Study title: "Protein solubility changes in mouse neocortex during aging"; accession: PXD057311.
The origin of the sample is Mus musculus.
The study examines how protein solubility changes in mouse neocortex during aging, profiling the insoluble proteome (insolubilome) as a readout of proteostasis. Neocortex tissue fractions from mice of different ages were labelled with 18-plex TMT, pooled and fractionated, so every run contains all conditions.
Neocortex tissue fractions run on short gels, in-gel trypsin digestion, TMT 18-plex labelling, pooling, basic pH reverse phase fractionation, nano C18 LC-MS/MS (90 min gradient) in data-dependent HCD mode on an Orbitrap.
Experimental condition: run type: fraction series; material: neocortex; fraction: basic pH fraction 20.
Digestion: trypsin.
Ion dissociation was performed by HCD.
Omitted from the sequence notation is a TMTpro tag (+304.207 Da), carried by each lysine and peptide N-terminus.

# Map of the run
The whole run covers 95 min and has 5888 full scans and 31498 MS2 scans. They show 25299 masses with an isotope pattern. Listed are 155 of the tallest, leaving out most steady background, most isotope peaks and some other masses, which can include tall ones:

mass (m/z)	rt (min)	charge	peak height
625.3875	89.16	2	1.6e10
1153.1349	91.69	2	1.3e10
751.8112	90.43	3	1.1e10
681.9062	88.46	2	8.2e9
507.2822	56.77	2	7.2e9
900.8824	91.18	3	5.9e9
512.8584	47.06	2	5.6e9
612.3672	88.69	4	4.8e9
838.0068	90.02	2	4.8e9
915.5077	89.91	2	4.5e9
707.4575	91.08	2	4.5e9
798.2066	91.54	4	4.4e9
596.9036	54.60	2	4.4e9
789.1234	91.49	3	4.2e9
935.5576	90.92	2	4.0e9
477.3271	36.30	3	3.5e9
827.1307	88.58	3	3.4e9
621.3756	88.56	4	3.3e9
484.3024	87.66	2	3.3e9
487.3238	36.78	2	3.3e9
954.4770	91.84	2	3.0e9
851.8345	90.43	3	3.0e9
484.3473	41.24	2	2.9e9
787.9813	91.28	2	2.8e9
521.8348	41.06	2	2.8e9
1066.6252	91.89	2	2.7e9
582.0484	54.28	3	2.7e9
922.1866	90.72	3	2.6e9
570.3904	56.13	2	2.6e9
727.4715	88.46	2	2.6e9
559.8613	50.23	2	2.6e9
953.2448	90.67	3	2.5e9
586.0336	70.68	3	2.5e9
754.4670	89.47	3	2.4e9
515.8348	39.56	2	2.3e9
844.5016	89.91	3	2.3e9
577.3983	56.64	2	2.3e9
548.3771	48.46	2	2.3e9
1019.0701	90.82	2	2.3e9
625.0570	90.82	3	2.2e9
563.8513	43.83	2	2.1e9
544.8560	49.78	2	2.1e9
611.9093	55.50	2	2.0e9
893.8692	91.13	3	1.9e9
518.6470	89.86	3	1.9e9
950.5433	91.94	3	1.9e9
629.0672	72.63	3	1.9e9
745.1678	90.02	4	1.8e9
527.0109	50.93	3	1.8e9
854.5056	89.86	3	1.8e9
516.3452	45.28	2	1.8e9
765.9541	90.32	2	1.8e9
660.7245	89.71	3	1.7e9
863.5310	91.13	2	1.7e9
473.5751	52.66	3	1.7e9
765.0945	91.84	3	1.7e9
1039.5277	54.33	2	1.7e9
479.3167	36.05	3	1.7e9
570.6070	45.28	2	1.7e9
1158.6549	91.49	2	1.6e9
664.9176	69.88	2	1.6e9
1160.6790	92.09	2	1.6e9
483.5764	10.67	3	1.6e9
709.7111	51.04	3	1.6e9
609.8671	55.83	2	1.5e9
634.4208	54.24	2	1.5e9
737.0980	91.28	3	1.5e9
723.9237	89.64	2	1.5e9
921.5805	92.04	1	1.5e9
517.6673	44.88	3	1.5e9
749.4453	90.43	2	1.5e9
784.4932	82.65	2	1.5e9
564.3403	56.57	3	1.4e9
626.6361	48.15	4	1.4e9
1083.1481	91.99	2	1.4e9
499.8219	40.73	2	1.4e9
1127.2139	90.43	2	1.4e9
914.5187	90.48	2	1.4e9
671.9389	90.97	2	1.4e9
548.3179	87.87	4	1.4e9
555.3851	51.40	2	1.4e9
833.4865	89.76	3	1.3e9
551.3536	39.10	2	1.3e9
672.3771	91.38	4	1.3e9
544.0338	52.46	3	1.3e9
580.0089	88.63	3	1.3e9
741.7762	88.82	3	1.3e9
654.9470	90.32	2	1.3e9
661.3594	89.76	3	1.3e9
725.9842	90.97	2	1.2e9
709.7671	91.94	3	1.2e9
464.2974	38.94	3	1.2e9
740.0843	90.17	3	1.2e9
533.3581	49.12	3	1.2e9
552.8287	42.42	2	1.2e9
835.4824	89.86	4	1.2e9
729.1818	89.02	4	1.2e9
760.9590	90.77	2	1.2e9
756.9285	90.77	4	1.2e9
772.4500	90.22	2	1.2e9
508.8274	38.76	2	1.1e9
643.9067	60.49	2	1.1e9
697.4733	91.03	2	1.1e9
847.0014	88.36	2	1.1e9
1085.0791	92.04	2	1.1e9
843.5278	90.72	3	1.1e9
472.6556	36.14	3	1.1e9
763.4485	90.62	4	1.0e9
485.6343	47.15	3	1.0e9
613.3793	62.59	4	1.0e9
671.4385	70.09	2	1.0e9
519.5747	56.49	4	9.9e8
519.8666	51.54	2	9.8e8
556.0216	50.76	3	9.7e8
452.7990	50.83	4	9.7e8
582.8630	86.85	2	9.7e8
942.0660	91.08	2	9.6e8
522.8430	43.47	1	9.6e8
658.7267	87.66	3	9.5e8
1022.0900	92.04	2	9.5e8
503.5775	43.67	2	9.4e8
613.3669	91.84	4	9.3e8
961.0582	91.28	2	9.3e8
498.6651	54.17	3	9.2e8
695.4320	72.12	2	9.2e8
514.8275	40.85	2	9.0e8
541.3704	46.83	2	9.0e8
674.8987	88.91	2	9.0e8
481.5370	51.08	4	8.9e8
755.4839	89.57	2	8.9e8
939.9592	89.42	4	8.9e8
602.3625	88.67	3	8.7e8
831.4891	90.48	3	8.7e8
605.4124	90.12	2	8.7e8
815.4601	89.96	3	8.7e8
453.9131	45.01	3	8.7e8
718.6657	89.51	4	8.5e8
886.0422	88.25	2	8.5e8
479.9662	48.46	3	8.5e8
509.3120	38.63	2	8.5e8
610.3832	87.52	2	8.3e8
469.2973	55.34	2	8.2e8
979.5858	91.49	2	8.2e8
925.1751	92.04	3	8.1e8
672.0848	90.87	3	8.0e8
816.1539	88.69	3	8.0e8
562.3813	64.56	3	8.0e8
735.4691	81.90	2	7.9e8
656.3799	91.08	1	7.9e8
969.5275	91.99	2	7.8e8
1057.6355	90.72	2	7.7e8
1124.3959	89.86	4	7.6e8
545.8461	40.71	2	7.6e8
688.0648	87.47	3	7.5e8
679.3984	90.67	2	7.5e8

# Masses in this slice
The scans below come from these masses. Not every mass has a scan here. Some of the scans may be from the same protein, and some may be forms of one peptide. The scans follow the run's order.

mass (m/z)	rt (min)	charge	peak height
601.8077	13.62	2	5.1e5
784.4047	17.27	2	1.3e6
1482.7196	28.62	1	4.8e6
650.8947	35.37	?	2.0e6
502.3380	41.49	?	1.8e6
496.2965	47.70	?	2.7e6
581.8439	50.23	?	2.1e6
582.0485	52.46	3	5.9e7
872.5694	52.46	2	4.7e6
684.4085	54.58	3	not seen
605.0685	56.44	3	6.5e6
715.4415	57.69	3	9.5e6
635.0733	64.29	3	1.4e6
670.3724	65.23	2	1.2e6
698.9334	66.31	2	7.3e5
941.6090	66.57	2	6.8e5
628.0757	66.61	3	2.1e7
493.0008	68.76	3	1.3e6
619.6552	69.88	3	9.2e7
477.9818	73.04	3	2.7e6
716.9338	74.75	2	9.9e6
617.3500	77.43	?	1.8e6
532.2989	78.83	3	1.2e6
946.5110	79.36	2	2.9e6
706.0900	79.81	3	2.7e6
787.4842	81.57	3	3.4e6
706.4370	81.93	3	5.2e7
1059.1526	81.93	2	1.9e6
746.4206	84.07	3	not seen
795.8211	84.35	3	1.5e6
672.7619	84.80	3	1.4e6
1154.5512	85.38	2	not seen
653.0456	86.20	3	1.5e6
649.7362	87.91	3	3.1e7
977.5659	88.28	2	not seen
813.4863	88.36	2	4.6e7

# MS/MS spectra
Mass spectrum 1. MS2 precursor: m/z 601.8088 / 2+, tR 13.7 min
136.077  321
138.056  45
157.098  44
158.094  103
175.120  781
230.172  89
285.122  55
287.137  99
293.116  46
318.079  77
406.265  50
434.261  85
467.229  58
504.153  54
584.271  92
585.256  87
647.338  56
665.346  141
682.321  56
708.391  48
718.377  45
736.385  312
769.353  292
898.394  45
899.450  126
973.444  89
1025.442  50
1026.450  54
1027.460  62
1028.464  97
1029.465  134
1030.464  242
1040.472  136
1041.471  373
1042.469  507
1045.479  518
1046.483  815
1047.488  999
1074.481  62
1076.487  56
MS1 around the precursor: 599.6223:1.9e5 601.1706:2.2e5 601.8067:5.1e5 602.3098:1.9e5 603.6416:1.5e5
Top candidate: ESGSAYER (99%)
Source protein: Superkiller complex protein 3 (Skic3, F8VPK0)
Peak assignments: 136.077 -> Y immonium, 158.094 -> y_1-NH3, 175.120 -> y_1, 287.137 -> y_2-NH3, 406.265 -> a_1, 434.261 -> b_1, 467.229 -> y_3, 647.338 -> b_4-H2O, 665.346 -> b_4, 682.321 -> y_6, 708.391 -> a_5, 718.377 -> b_5-H2O, 736.385 -> b_5, 769.353 -> y_7, 899.450 -> b_6

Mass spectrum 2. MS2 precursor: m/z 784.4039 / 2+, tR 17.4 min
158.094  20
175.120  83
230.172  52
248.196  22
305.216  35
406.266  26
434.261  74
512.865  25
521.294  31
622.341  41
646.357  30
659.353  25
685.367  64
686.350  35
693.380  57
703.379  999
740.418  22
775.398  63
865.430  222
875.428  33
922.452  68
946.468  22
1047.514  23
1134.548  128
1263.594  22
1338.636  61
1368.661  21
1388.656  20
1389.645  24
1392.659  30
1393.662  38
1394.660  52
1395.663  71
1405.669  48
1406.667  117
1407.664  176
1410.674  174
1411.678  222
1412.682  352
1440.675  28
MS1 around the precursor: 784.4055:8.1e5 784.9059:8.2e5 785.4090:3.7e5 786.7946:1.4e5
Top candidate: ESTAGDGPSTVSR (99%)
Source protein: Ubiquitin-associated protein 2 (Ubap2, Q91VX2)
Peak assignments: 158.094 -> y_1-NH3, 175.120 -> y_1, 305.216 -> intact tag, 406.266 -> a_1, 434.261 -> b_1, 521.294 -> b_2, 622.341 -> b_3, 646.357 -> y_6, 685.367 -> y_7-H2O, 686.350 -> y_7-NH3, 693.380 -> b_4, 703.379 -> y_7, 775.398 -> parent-H2O 2+, 865.430 -> b_6, 875.428 -> y_9, 922.452 -> b_7, 946.468 -> y_10, 1047.514 -> y_11, 1134.548 -> y_12

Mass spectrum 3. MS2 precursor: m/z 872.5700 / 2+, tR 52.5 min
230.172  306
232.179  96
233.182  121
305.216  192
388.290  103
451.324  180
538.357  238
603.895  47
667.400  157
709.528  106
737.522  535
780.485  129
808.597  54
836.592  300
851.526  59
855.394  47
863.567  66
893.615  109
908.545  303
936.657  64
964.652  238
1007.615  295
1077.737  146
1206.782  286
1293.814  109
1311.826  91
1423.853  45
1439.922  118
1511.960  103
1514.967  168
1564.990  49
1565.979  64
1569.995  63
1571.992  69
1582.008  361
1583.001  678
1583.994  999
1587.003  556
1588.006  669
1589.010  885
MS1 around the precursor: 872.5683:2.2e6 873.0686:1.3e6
Top candidate: KVGALESK (99%)
Source protein: Nuclear distribution protein nudE-like 1 (Ndel1, Q9ERR1) (or a close relative)
Peak assignments: 305.216 -> intact tag, 451.324 -> y_1, 538.357 -> y_2, 603.895 -> b_6 2+, 667.400 -> y_3, 709.528 -> a_1, 737.522 -> b_1, 780.485 -> y_4, 808.597 -> a_2, 836.592 -> b_2, 851.526 -> y_5, 863.567 -> parent-H2O 2+, 893.615 -> b_3, 908.545 -> y_6, 936.657 -> a_4, 964.652 -> b_4, 1007.615 -> y_7, 1077.737 -> b_5, 1206.782 -> b_6, 1293.814 -> b_7

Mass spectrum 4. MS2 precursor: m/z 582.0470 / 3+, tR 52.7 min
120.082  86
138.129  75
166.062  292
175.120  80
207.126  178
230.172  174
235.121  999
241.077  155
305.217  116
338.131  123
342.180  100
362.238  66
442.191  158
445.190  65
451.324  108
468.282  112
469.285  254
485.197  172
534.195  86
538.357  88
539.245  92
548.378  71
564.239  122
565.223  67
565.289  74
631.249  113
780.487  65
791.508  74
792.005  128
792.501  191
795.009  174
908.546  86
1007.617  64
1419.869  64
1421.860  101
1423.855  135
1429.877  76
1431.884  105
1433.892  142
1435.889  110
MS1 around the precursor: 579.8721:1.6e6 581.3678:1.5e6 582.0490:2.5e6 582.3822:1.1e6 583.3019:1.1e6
The same neutral mass as scan 3, in a different charge state and at about the same time. Shared peaks include scan 3's y_1, y_2, y_4, y_6 and y_7.
Top candidate: KVGALESK (90%)
Source protein: Nuclear distribution protein nudE-like 1 (Ndel1, Q9ERR1) (or a close relative)
Peak assignments: 305.217 -> intact tag, 451.324 -> y_1, 538.357 -> y_2, 780.487 -> y_4, 908.546 -> y_6, 1007.617 -> y_7

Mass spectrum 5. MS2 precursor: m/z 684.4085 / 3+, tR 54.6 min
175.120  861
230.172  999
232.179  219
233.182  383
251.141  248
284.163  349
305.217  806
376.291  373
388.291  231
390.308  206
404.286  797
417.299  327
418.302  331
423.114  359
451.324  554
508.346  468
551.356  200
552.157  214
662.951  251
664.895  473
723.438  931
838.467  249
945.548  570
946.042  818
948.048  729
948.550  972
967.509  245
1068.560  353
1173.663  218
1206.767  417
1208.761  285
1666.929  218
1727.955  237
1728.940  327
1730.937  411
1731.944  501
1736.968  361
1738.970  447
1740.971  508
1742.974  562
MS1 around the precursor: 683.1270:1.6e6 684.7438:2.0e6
Top candidate: VFKTEDSQGK (99%)
Source protein: Kinase D-interacting substrate of 220 kDa (Kidins220, E9Q9B7)
Peak assignments: 305.217 -> intact tag, 376.291 -> a_1, 404.286 -> b_1, 451.324 -> y_1, 508.346 -> y_2, 551.356 -> b_2, 664.895 -> b_6 2+, 723.438 -> y_4, 838.467 -> y_5, 967.509 -> y_6, 1068.560 -> y_7

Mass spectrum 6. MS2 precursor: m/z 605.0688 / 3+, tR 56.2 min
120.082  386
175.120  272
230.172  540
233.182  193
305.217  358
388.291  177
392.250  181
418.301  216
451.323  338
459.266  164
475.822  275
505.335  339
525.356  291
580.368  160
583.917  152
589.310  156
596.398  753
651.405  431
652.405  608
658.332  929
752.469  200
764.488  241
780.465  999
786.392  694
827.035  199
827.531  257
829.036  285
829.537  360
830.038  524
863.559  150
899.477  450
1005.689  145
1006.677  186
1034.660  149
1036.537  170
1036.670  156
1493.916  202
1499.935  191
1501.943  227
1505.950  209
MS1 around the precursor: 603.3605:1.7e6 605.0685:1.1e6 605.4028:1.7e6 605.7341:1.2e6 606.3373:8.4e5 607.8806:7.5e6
Top candidate: NKVVIAEK (90%)
Source protein: Nucleosome assembly protein 1-like 4 (Nap1l4, Q78ZA7)
Peak assignments: 305.217 -> intact tag, 451.323 -> y_1, 475.822 -> b_3 2+, 525.356 -> b_4 2+, 580.368 -> y_2, 651.405 -> y_3, 764.488 -> y_4, 863.559 -> y_5

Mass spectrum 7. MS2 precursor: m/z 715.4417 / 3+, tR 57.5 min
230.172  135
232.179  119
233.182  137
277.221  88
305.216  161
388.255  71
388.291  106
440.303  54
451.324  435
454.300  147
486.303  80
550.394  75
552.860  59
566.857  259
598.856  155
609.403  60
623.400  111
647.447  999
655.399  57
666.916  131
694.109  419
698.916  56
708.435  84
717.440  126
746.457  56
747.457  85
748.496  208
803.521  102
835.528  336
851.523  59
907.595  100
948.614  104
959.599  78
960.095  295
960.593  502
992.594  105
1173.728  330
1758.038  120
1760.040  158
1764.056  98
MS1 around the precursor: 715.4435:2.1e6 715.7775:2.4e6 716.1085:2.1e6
Top candidate: M(ox)SKPGAISTPVK (99%)
Source protein: Tight junction protein 1 (Tjp1, P39447)
Peak assignments: 305.216 -> intact tag, 451.324 -> y_1, 486.303 -> b_3 2+, 550.394 -> y_2, 598.856 -> b_6 2+, 647.447 -> y_3, 655.399 -> b_7 2+, 694.109 -> parent-CH4SO 3+, 698.916 -> b_8 2+, 748.496 -> y_4, 803.521 -> y_10 2+, 835.528 -> y_5, 907.595 -> b_3-CH4SO, 948.614 -> y_6, 1173.728 -> y_9

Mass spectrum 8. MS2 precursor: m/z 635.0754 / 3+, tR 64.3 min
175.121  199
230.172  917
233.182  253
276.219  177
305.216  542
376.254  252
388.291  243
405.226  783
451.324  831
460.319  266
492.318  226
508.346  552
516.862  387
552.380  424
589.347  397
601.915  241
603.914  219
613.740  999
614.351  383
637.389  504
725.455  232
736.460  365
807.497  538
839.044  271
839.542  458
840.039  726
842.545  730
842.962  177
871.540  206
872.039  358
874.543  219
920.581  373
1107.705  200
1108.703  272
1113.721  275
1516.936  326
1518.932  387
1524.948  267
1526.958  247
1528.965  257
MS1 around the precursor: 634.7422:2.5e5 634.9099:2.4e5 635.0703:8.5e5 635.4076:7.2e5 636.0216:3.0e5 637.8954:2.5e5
Top candidate: M(ox)KVLAVEGK (99%)
Source protein: Spectrin beta chain, erythrocytic (Sptb, P15508)
Peak assignments: 305.216 -> intact tag, 451.324 -> y_1, 492.318 -> b_3 2+, 508.346 -> y_2, 613.740 -> parent-CH4SO 3+, 637.389 -> y_3, 736.460 -> y_4, 807.497 -> y_5, 920.581 -> y_6

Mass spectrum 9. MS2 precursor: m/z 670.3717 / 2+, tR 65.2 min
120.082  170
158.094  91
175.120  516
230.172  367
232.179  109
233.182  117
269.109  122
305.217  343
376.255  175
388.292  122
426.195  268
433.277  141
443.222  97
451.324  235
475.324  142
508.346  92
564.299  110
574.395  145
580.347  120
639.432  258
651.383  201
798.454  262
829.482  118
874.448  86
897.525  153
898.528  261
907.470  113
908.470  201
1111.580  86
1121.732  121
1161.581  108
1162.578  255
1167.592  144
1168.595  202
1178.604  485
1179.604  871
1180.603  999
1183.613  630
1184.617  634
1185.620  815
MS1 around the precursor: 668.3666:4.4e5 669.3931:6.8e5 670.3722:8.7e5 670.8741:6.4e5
Top candidate: QFAFVHMR (99%)
Source protein: RNA-binding protein 14 (Gm21992, F7BGR7)
Peak assignments: 120.082 -> F immonium, 158.094 -> y_1-NH3, 175.120 -> y_1, 305.217 -> intact tag, 426.195 -> y_3-NH3, 433.277 -> b_1, 443.222 -> y_3, 580.347 -> b_2, 651.383 -> b_3, 798.454 -> b_4, 897.525 -> b_5, 907.470 -> y_7

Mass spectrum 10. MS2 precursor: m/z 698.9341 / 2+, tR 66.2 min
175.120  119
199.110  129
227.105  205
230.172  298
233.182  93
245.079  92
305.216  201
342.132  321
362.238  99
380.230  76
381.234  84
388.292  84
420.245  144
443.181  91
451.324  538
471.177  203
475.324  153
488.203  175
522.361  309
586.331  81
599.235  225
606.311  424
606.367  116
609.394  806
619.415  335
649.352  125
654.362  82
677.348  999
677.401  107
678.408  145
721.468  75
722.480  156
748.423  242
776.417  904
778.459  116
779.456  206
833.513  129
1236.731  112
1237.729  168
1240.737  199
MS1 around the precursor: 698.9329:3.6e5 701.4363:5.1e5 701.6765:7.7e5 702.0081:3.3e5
Top candidate: GLMATPAK (99%)
Source protein: Myeloperoxidase (Mpo, P11247) (or a close relative)
Peak assignments: 305.216 -> intact tag, 362.238 -> b_1, 451.324 -> y_1, 475.324 -> b_2, 522.361 -> y_2, 606.367 -> b_3, 619.415 -> y_3, 677.401 -> b_4, 778.459 -> b_5

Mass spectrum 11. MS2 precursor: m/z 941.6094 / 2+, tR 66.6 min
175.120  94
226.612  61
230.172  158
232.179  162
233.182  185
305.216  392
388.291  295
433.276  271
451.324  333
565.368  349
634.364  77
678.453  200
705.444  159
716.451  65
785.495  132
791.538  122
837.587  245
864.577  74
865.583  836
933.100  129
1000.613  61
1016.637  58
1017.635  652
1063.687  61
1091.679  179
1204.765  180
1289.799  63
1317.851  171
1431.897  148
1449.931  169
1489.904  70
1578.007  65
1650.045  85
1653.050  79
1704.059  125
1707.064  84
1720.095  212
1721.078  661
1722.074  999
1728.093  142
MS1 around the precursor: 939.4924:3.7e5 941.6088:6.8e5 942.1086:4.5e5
Top candidate: QKPELLNK (99%)
Source protein: FACT complex subunit (Supt16, G3X956)
Peak assignments: 305.216 -> intact tag, 433.276 -> b_1, 451.324 -> y_1, 565.368 -> y_2, 678.453 -> y_3, 716.451 -> b_7 2+, 791.538 -> y_4, 837.587 -> a_2, 865.583 -> b_2, 933.100 -> parent-NH3 2+, 1000.613 -> y_6-NH3, 1017.635 -> y_6, 1063.687 -> a_4, 1091.679 -> b_4, 1204.765 -> b_5, 1317.851 -> b_6, 1431.897 -> b_7, 1449.931 -> y_7

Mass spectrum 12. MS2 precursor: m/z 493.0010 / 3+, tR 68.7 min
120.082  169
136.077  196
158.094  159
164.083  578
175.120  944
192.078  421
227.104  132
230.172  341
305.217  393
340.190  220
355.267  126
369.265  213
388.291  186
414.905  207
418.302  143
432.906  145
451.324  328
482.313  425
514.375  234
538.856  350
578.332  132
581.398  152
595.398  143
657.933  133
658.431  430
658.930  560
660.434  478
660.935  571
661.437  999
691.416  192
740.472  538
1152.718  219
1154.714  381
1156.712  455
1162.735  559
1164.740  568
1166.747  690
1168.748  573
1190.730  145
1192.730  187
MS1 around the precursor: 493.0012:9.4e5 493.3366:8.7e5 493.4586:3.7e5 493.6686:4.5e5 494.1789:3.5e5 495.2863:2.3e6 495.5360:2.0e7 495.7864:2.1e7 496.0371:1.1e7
Top candidate: KPELILR (50%); KPEIILR (50%)
Source protein: Cytochrome P450 4F3 (Cyp4f3, Q99N16)
Peak assignments, taking the likeliest candidate: 158.094 -> y_1-NH3, 175.120 -> y_1, 305.217 -> intact tag, 340.190 -> internal PEL, 369.265 -> b_1 2+, 482.313 -> b_3 2+, 514.375 -> y_4, 538.856 -> b_4 2+, 595.398 -> b_5 2+, 740.472 -> y_6

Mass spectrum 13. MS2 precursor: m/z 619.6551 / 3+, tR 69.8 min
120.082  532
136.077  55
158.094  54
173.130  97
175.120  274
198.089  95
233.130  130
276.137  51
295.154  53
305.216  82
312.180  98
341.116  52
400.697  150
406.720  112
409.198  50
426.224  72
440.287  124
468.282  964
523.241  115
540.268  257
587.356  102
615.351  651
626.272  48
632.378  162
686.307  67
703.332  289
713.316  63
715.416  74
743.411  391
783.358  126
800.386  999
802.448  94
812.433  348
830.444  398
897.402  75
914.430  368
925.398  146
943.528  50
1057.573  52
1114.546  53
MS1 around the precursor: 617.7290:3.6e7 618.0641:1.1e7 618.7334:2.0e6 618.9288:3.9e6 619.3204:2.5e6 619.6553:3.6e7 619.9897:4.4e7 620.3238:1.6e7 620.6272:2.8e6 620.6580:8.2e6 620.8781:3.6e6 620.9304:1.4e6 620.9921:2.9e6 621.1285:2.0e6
Top candidate: YFQSLNPYNNHR (99%)
Source protein: Metabotropic glutamate receptor 3 (Grm3, Q9QYS2)
Peak assignments: 120.082 -> F immonium, 136.077 -> Y immonium, 158.094 -> y_1-NH3, 175.120 -> y_1, 276.137 -> internal FQ, 295.154 -> y_2-NH3, 305.216 -> intact tag, 312.180 -> y_2, 400.697 -> y_6 2+, 409.198 -> y_3-NH3, 426.224 -> y_3, 440.287 -> a_1, 468.282 -> b_1, 523.241 -> y_4-NH3, 540.268 -> y_4, 587.356 -> a_2, 615.351 -> b_2, 626.272 -> internal PYNNH, 686.307 -> y_5-NH3, 703.332 -> y_5, 715.416 -> a_3, 743.411 -> b_3, 783.358 -> y_6-NH3, 800.386 -> y_6, 802.448 -> a_4, 812.433 -> b_4-H2O, 830.444 -> b_4, 897.402 -> y_7-NH3, 914.430 -> y_7, 943.528 -> b_5, 1057.573 -> b_6, 1114.546 -> y_9

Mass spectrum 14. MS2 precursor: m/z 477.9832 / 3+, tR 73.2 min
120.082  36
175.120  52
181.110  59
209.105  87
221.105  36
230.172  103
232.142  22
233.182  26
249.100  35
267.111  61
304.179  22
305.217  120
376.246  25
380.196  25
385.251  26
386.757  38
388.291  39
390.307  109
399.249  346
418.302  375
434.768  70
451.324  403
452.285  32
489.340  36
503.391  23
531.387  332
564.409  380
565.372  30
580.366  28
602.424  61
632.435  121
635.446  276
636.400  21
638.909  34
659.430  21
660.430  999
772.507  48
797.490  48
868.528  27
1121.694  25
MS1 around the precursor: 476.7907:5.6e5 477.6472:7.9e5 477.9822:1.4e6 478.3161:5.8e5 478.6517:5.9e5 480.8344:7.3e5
Top candidate: LLEHALK (99%)
Source protein: Microtubule cross-linking factor 1 (Mtcl1, Q3UHU5)
Peak assignments: 181.110 -> internal HA-CO, 209.105 -> internal HA, 249.100 -> internal EH-H2O, 267.111 -> internal EH, 305.217 -> intact tag, 380.196 -> internal LEH, 386.757 -> y_4 2+, 390.307 -> a_1, 399.249 -> b_4 2+, 418.302 -> b_1, 434.768 -> b_5 2+, 451.324 -> y_1, 503.391 -> a_2, 531.387 -> b_2, 564.409 -> y_2, 632.435 -> a_3, 635.446 -> y_3, 660.430 -> b_3, 772.507 -> y_4, 797.490 -> b_4, 868.528 -> b_5

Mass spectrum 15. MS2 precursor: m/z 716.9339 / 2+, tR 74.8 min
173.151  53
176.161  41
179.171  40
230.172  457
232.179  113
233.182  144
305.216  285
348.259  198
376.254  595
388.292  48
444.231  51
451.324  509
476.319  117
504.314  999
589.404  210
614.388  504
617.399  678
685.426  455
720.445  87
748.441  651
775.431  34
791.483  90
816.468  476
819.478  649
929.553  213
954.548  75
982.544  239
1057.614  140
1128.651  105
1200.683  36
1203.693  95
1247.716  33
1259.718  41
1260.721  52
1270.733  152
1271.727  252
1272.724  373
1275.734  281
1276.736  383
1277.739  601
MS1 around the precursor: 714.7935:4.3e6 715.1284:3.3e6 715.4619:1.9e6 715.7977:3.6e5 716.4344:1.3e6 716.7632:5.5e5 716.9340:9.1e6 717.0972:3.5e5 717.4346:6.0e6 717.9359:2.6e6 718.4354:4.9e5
Top candidate: AQIMAYK (99%)
Source protein: SWI/SNF-related matrix-associated actin-dependent regulator of chromatin subfamily A member 4 (Smarca4, Q3TKT4)
Peak assignments: 305.216 -> intact tag, 348.259 -> a_1, 376.254 -> b_1, 444.231 -> internal QIMA, 451.324 -> y_1, 476.319 -> a_2, 504.314 -> b_2, 589.404 -> a_3, 614.388 -> y_2, 617.399 -> b_3, 685.426 -> y_3, 720.445 -> a_4, 748.441 -> b_4, 791.483 -> a_5, 816.468 -> y_4, 819.478 -> b_5, 929.553 -> y_5, 954.548 -> a_6, 982.544 -> b_6, 1057.614 -> y_6

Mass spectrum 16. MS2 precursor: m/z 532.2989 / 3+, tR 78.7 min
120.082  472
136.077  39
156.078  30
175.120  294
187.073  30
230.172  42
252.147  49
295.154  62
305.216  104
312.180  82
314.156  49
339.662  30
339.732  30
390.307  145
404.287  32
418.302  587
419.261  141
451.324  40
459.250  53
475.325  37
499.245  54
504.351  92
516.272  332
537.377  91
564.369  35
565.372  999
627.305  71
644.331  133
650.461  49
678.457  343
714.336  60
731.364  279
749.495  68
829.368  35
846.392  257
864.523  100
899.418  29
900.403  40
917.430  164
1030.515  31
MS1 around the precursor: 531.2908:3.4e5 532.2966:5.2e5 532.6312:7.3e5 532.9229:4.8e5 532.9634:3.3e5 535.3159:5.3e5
Top candidate: IFLADSQGFHR (99%)
Source protein: NACHT domain- and WD repeat-containing protein 1 (Nwd1, A6H603)
Peak assignments: 120.082 -> F immonium, 175.120 -> y_1, 187.073 -> internal AD, 295.154 -> y_2-NH3, 305.216 -> intact tag, 312.180 -> y_2, 314.156 -> y_5-NH3 2+, 390.307 -> a_1, 418.302 -> b_1, 459.250 -> y_3, 499.245 -> y_4-NH3, 516.272 -> y_4, 537.377 -> a_2, 565.372 -> b_2, 627.305 -> y_5-NH3, 644.331 -> y_5, 650.461 -> a_3, 678.457 -> b_3, 714.336 -> y_6-NH3, 731.364 -> y_6, 749.495 -> b_4, 829.368 -> y_7-NH3, 846.392 -> y_7, 864.523 -> b_5, 899.418 -> y_8-H2O, 900.403 -> y_8-NH3, 917.430 -> y_8, 1030.515 -> y_9

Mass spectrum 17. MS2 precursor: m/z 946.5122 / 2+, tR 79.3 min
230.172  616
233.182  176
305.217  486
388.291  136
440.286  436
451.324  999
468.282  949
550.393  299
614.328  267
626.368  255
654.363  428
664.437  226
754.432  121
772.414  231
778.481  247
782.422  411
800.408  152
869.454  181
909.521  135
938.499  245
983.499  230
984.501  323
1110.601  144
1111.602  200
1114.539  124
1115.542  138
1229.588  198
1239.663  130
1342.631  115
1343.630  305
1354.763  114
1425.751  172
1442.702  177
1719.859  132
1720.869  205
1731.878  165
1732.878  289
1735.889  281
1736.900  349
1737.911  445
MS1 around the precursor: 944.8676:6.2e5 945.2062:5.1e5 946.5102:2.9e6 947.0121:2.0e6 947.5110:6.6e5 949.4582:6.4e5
Top candidate: YWQSNMNNVK (99%)
Source protein: pre-mRNA 3' end processing protein WDR33 (Wdr33, Q8K4P0)
Peak assignments: 305.217 -> intact tag, 440.286 -> a_1, 451.324 -> y_1, 468.282 -> b_1, 550.393 -> y_2, 626.368 -> a_2, 654.363 -> b_2, 664.437 -> y_3, 754.432 -> a_3, 778.481 -> y_4, 782.422 -> b_3, 869.454 -> b_4, 909.521 -> y_5, 983.499 -> b_5, 1110.601 -> y_7, 1114.539 -> b_6, 1115.542 -> b_6 13C, 1342.631 -> b_8

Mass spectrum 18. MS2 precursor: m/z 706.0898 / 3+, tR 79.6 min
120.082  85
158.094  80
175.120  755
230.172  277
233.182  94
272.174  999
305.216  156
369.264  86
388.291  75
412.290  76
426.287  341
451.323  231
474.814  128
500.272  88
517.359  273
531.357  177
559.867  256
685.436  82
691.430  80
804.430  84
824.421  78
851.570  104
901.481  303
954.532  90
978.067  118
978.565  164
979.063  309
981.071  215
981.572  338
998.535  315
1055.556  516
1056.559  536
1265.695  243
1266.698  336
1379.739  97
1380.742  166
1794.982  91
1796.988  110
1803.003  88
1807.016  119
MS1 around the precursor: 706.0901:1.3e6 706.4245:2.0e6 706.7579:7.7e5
Top candidate: KNPLGPPGLSGSLDR (99%)
Source protein: AP-4 complex accessory subunit RUSC2 (Rusc2, Q80U22)
Peak assignments: 158.094 -> y_1-NH3, 175.120 -> y_1, 305.216 -> intact tag, 369.264 -> b_1 2+, 426.287 -> b_2 2+, 474.814 -> b_3 2+, 531.357 -> b_4 2+, 559.867 -> b_5 2+, 685.436 -> b_8 2+, 804.430 -> y_8, 851.570 -> b_2, 901.481 -> y_9, 998.535 -> y_10, 1055.556 -> y_11, 1056.559 -> y_11 13C, 1265.695 -> y_13, 1266.698 -> y_13 13C, 1379.739 -> y_14

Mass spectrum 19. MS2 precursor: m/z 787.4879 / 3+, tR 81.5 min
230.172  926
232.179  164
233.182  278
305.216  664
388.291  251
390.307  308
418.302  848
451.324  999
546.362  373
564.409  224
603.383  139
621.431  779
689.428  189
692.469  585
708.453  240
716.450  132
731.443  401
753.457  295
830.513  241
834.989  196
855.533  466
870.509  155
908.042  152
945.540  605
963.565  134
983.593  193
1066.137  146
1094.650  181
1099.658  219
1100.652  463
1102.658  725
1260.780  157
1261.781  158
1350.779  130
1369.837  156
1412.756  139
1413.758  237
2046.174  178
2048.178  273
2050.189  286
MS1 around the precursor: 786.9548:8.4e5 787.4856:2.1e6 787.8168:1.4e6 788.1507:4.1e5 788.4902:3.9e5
Top candidate: LQGQVDKQYAGLK (90%)
Source protein: Spectrin beta chain, erythrocytic (Sptb, P15508)
Peak assignments: 305.216 -> intact tag, 390.307 -> a_1, 418.302 -> b_1, 451.324 -> y_1, 546.362 -> b_2, 564.409 -> y_2, 603.383 -> b_3, 621.431 -> y_3, 689.428 -> b_7 2+, 692.469 -> y_4, 708.453 -> y_7 2+, 731.443 -> b_4, 753.457 -> b_8 2+, 830.513 -> b_5, 834.989 -> b_9 2+, 855.533 -> y_5, 870.509 -> b_10 2+, 908.042 -> y_11 2+, 945.540 -> b_6, 963.565 -> y_12-NH3 2+, 983.593 -> y_6

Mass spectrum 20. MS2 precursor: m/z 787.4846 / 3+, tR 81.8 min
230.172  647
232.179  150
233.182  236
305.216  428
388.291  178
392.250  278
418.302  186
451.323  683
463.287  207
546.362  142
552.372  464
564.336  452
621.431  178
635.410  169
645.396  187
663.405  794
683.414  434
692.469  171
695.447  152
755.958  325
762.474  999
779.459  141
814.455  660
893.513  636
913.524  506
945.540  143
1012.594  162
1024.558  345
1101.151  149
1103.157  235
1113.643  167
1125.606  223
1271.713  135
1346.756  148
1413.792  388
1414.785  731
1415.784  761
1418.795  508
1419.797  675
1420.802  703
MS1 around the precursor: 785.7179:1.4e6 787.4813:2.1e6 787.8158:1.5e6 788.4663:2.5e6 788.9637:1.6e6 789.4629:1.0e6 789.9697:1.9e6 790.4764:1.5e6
The same precursor as scan 19 and at about the same time. Recurring here: that scan's b_1, b_2, b_6, y_1, y_3 and y_4.
Top candidate: LQGQVDKQYAGLK (90%)
Source protein: Spectrin beta chain, erythrocytic (Sptb, P15508)
Peak assignments: 305.216 -> intact tag, 418.302 -> b_1, 451.323 -> y_1, 546.362 -> b_2, 621.431 -> y_3, 692.469 -> y_4, 945.540 -> b_6
Probable co-eluting peptide: SATVVMMTK, charge 2, m/z 788.47; its peaks: 463.287 -> b_2, 552.372 -> y_2, 564.336 -> b_3, 663.405 -> b_4, 683.414 -> y_3, 762.474 -> b_5, 814.455 -> y_4, 893.513 -> b_6, 913.524 -> y_5, 1012.594 -> y_6, 1024.558 -> b_7, 1113.643 -> y_7, 1125.606 -> b_8

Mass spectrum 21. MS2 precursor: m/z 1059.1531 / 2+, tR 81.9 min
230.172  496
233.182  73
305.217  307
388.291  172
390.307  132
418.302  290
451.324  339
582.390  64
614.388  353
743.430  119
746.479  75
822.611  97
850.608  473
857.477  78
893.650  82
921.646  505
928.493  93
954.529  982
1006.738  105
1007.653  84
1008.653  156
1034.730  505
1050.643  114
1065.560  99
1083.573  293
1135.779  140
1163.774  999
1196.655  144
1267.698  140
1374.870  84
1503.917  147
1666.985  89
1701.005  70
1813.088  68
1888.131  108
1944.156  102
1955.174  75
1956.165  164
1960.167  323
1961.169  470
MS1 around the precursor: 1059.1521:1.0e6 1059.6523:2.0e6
Top candidate: LKAIEPNEYK (99%)
Source protein: Gamma-glutamylcyclotransferase (Ggct, Q9D7X8)
Peak assignments: 305.217 -> intact tag, 390.307 -> a_1, 418.302 -> b_1, 451.324 -> y_1, 582.390 -> b_5 2+, 614.388 -> y_2, 743.430 -> y_3, 746.479 -> internal KAIE, 822.611 -> a_2, 850.608 -> b_2, 857.477 -> y_4, 893.650 -> a_3, 921.646 -> b_3, 954.529 -> y_5, 1006.738 -> a_4, 1034.730 -> b_4, 1050.643 -> parent-NH3 2+, 1065.560 -> y_6-H2O, 1083.573 -> y_6, 1135.779 -> a_5, 1163.774 -> b_5, 1196.655 -> y_7, 1267.698 -> y_8, 1374.870 -> b_7, 1503.917 -> b_8, 1666.985 -> b_9

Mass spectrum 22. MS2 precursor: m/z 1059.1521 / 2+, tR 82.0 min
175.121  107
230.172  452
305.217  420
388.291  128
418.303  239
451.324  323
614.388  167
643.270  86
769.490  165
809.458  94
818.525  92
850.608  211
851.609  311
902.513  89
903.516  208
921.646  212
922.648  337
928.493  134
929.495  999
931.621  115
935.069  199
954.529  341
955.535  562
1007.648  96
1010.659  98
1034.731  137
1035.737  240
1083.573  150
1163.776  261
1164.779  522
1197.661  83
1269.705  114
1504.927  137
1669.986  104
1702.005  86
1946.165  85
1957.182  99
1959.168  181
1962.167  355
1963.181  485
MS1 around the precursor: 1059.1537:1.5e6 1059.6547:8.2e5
The same precursor as scan 21 and at about the same time. The peaks in common include that scan's b_2, b_3, b_4, b_5, y_1, y_2, y_5 and y_6.
Top candidate: LKAIEPNEYK (99%)
Source protein: Gamma-glutamylcyclotransferase (Ggct, Q9D7X8)
Peak assignments: 305.217 -> intact tag, 418.303 -> b_1, 451.324 -> y_1, 614.388 -> y_2, 850.608 -> b_2, 921.646 -> b_3, 954.529 -> y_5, 1034.731 -> b_4, 1083.573 -> y_6, 1163.776 -> b_5

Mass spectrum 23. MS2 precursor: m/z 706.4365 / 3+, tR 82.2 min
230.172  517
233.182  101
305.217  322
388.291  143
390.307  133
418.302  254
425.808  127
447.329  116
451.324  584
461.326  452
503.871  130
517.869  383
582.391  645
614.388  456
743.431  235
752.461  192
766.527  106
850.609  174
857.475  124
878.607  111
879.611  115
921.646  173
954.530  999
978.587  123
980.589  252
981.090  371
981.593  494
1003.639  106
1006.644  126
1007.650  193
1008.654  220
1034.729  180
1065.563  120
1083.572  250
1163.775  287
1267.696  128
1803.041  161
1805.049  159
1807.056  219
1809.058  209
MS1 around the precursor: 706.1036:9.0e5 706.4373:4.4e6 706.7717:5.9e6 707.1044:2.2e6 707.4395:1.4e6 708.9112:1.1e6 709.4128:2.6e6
The same neutral mass as scan 22, in a different charge state and at about the same time. Recurring here: scan 22's b_2, b_3, b_4, b_5, y_1, y_2, y_5 and y_6.
Top candidate: LKAIEPNEYK (99%)
Source protein: Gamma-glutamylcyclotransferase (Ggct, Q9D7X8)
Peak assignments: 305.217 -> intact tag, 390.307 -> a_1, 418.302 -> b_1, 425.808 -> b_2 2+, 451.324 -> y_1, 461.326 -> b_3 2+, 517.869 -> b_4 2+, 582.391 -> b_5 2+, 614.388 -> y_2, 743.431 -> y_3, 752.461 -> b_8 2+, 850.609 -> b_2, 857.475 -> y_4, 921.646 -> b_3, 954.530 -> y_5, 1034.729 -> b_4, 1065.563 -> y_6-H2O, 1083.572 -> y_6, 1163.775 -> b_5, 1267.696 -> y_8

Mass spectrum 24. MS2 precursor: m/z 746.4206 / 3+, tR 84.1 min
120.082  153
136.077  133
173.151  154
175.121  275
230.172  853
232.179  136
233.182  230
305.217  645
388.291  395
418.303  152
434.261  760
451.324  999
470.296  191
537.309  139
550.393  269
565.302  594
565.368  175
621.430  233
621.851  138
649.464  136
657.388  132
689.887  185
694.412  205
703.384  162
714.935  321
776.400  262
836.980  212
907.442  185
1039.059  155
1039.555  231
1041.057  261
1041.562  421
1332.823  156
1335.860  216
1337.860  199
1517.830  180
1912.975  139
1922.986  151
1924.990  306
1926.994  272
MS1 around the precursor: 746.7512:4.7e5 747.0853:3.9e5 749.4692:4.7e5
Top candidate: EMPNMFGKENK (99%)
Source protein: EH domain-containing protein 4 (Ehd4, Q9EQP2)
Peak assignments: 120.082 -> F immonium, 305.217 -> intact tag, 434.261 -> b_1, 451.324 -> y_1, 537.309 -> a_2, 565.302 -> b_2, 565.368 -> y_2, 694.412 -> y_3, 776.400 -> b_4, 836.980 -> y_9 2+, 907.442 -> b_5

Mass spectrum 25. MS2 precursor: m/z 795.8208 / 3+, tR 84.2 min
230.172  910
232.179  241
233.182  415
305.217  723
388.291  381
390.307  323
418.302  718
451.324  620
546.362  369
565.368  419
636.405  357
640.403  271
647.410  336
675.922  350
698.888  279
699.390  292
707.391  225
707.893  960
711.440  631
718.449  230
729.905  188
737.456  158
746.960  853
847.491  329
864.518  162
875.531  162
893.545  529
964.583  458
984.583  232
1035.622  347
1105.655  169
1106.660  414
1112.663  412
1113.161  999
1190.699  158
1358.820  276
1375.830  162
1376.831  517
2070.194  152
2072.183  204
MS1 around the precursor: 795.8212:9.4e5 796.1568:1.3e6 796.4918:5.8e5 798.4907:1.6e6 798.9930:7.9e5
Top candidate: LGATAEKAAAVGTANK (99%)
Source protein: Vinculin (Vcl, Q64727)
Peak assignments: 305.217 -> intact tag, 390.307 -> a_1, 418.302 -> b_1, 451.324 -> y_1, 546.362 -> b_3, 565.368 -> y_2, 636.405 -> y_3, 640.403 -> b_7 2+, 647.410 -> b_4, 675.922 -> b_8 2+, 711.440 -> b_9 2+, 718.449 -> b_5, 737.456 -> y_4, 746.960 -> b_10 2+, 847.491 -> b_6, 875.531 -> b_13 2+, 893.545 -> y_6, 964.583 -> y_7, 984.583 -> y_15 2+, 1035.622 -> y_8, 1106.660 -> y_9

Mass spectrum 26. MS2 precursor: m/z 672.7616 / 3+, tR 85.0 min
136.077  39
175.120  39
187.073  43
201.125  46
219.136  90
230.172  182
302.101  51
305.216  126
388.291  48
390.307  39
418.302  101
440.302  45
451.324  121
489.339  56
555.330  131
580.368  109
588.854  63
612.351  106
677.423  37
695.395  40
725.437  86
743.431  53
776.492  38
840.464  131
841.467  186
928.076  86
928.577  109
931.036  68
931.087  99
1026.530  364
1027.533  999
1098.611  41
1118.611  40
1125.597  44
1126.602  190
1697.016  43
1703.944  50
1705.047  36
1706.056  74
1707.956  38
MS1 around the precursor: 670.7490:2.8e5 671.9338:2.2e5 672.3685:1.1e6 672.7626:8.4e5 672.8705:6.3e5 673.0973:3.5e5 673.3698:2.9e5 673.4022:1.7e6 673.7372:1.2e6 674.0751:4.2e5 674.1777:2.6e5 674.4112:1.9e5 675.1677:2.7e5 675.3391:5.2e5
Top candidate: LATSVLKDEK (90%)
Source protein: RNA polymerase-associated protein CTR9 homolog (Ctr9, Q62018)
Peak assignments: 305.216 -> intact tag, 390.307 -> a_1, 418.302 -> b_1, 451.324 -> y_1, 489.339 -> b_2, 580.368 -> y_2, 677.423 -> b_4, 695.395 -> y_3, 776.492 -> b_5

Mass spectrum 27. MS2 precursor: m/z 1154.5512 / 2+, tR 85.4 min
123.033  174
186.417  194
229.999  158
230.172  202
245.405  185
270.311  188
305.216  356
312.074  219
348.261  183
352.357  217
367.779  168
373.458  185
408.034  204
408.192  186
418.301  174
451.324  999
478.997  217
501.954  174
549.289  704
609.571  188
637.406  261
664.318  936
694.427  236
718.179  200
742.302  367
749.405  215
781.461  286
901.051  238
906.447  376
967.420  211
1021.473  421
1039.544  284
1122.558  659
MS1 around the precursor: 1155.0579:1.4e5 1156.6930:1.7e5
Top candidate: EDDIEDTM(ox)EESGWK (99%)
Source protein: Transmembrane 9 superfamily member 4 (Tm9sf4, Q8BH24)
Peak assignments: 305.216 -> intact tag, 451.324 -> y_1, 549.289 -> b_2, 637.406 -> y_2, 664.318 -> b_3, 694.427 -> y_3, 781.461 -> y_4, 906.447 -> b_5, 1021.473 -> b_6, 1039.544 -> y_6, 1122.558 -> parent-CH4SO 2+

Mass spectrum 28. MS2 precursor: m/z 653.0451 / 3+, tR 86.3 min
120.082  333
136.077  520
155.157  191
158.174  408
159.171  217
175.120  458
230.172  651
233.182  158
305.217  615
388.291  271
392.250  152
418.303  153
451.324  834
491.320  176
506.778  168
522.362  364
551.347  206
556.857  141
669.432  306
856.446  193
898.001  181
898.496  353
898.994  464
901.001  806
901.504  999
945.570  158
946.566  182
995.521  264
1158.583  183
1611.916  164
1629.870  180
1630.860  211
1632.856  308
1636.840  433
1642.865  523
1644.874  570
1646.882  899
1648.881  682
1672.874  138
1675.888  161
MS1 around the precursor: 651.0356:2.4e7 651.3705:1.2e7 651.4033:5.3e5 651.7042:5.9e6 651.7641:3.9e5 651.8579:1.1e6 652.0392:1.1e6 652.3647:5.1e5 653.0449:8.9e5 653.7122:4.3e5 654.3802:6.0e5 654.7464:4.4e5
Top candidate: SVYSDRYIFAK (99%)
Source protein: Deoxyguanosine kinase, mitochondrial (Dguok, Q9QX60)
Peak assignments: 120.082 -> F immonium, 136.077 -> Y immonium, 305.217 -> intact tag, 392.250 -> b_1, 451.324 -> y_1, 491.320 -> b_2, 506.778 -> b_6 2+, 522.362 -> y_2, 551.347 -> y_6 2+, 669.432 -> y_3, 856.446 -> b_5, 995.521 -> b_6-NH3, 1158.583 -> b_7-NH3

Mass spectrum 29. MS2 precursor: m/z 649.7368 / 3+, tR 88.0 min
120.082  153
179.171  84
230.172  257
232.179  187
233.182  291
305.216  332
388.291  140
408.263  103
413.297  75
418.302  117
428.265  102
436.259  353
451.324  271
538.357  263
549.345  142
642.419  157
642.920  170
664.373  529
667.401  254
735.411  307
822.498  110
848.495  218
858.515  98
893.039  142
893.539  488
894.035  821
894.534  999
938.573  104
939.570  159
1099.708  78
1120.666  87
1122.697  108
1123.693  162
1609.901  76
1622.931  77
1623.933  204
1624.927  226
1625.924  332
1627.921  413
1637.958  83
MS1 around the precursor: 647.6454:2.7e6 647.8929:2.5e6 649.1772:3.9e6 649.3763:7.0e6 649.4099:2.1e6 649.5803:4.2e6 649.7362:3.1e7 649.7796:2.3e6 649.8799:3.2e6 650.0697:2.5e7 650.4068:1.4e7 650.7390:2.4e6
Top candidate: MIDAIKESK (99%)
Source protein: FACT complex subunit (Supt16, G3X956)
Peak assignments: 305.216 -> intact tag, 408.263 -> a_1, 436.259 -> b_1, 451.324 -> y_1, 538.357 -> y_2, 549.345 -> b_2, 642.419 -> y_6 2+, 642.920 -> y_6 2+ 13C, 664.373 -> b_3, 667.401 -> y_3, 735.411 -> b_4, 848.495 -> b_5, 1099.708 -> y_4

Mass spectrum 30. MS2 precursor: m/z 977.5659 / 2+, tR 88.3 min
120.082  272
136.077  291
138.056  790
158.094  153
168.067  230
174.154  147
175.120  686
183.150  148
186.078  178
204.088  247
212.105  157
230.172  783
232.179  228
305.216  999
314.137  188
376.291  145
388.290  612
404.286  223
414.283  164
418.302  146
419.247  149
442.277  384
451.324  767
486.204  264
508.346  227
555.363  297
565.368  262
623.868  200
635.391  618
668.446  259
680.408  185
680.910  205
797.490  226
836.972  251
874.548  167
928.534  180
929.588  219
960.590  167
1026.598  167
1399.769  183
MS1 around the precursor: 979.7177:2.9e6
Top candidate: HLIEMGYLQGGK (99%)
Source protein: N-acylneuraminate cytidylyltransferase (Cmas, A0A0R4J0B4)
Peak assignments: 136.077 -> Y immonium, 305.216 -> intact tag, 414.283 -> a_1, 442.277 -> b_1, 451.324 -> y_1, 508.346 -> y_2, 555.363 -> b_2, 565.368 -> y_3, 668.446 -> b_3, 797.490 -> b_4, 928.534 -> b_5, 1026.598 -> y_7, 1399.769 -> y_10

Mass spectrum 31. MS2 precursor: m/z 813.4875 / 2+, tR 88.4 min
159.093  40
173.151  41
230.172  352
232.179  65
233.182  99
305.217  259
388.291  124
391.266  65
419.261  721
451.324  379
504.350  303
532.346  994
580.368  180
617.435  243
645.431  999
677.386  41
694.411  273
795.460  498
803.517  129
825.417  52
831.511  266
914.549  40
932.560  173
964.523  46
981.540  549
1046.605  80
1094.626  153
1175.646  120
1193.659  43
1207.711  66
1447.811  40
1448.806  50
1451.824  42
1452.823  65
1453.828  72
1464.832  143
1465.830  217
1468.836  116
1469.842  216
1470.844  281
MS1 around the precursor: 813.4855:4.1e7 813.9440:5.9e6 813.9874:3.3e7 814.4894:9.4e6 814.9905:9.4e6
Top candidate: NLIWTNEK (99%)
Source protein: Synaptotagmin-12 (Syt12, Q920N7)
Peak assignments: 159.093 -> W immonium, 305.217 -> intact tag, 391.266 -> a_1, 419.261 -> b_1, 451.324 -> y_1, 504.350 -> a_2, 532.346 -> b_2, 580.368 -> y_2, 617.435 -> a_3, 645.431 -> b_3, 677.386 -> y_3-NH3, 694.411 -> y_3, 795.460 -> y_4, 803.517 -> a_4, 831.511 -> b_4, 914.549 -> b_5-H2O, 932.560 -> b_5, 981.540 -> y_5, 1046.605 -> b_6, 1094.626 -> y_6, 1175.646 -> b_7, 1207.711 -> y_7

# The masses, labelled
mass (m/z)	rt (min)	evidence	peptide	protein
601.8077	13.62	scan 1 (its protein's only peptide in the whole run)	ESGSAYER	Skic3 (rests on one peptide)
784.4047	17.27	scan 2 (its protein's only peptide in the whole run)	ESTAGDGPSTVSR	Ubap2 (rests on one peptide)
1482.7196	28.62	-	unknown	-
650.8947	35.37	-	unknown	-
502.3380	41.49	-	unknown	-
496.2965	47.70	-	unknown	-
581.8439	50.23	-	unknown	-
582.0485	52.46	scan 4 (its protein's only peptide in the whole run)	KVGALESK	Ndel1 (or a close relative) (rests on one peptide)
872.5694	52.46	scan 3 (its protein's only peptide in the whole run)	KVGALESK	Ndel1 (or a close relative) (rests on one peptide)
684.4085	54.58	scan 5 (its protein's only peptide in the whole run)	VFKTEDSQGK	Kidins220 (rests on one peptide)
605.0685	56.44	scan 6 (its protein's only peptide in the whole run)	NKVVIAEK	Nap1l4 (rests on one peptide)
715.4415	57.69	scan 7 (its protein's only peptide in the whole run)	M(ox)SKPGAISTPVK	Tjp1 (rests on one peptide)
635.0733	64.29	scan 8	M(ox)KVLAVEGK	Sptb
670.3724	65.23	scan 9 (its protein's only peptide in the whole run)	QFAFVHMR	RNA-binding protein 14 (F7BGR7) (rests on one peptide)
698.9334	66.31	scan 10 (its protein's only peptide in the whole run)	GLMATPAK	Mpo (or a close relative) (rests on one peptide)
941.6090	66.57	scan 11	QKPELLNK	Supt16
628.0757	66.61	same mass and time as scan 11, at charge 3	QKPELLNK	Supt16
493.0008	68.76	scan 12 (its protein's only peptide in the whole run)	KPELILR (I or L uncertain)	Cyp4f3 (rests on one peptide)
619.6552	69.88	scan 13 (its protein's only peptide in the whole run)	YFQSLNPYNNHR	Grm3 (rests on one peptide)
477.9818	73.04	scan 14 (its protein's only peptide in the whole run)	LLEHALK	Mtcl1 (rests on one peptide)
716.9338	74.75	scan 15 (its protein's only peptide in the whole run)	AQIMAYK	Smarca4 (rests on one peptide)
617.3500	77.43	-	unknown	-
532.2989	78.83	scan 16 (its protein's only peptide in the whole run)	IFLADSQGFHR	Nwd1 (rests on one peptide)
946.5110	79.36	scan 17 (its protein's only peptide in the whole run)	YWQSNMNNVK	Wdr33 (rests on one peptide)
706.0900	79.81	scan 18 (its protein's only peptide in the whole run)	KNPLGPPGLSGSLDR	Rusc2 (rests on one peptide)
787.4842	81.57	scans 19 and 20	LQGQVDKQYAGLK	Sptb
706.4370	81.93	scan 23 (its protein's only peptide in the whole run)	LKAIEPNEYK	Ggct (rests on one peptide)
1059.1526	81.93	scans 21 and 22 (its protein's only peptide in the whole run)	LKAIEPNEYK	Ggct (rests on one peptide)
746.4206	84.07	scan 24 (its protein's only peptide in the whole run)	EMPNMFGKENK	Ehd4 (rests on one peptide)
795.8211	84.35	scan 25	LGATAEKAAAVGTANK	Vcl
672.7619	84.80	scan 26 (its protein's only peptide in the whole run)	LATSVLKDEK	Ctr9 (rests on one peptide)
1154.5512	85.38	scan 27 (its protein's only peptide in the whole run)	EDDIEDTM(ox)EESGWK	Tm9sf4 (rests on one peptide)
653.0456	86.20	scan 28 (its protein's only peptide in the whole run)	SVYSDRYIFAK	Dguok (rests on one peptide)
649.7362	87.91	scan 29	MIDAIKESK	Supt16
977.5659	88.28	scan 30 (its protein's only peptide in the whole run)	HLIEMGYLQGGK	Cmas (rests on one peptide)
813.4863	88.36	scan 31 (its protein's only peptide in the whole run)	NLIWTNEK	Syt12 (rests on one peptide)

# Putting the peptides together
- Scans 8, 19 and 20: 2 peptides of Spectrin beta chain, erythrocytic (Sptb, P15508). These scans cover residues 280-288 and 1656-1668 of its 2128 residues.
- Scans 11 and 29: 2 peptides of FACT complex subunit (Supt16, G3X956). These scans cover residues 121-129 and 336-343 of its 1047 residues.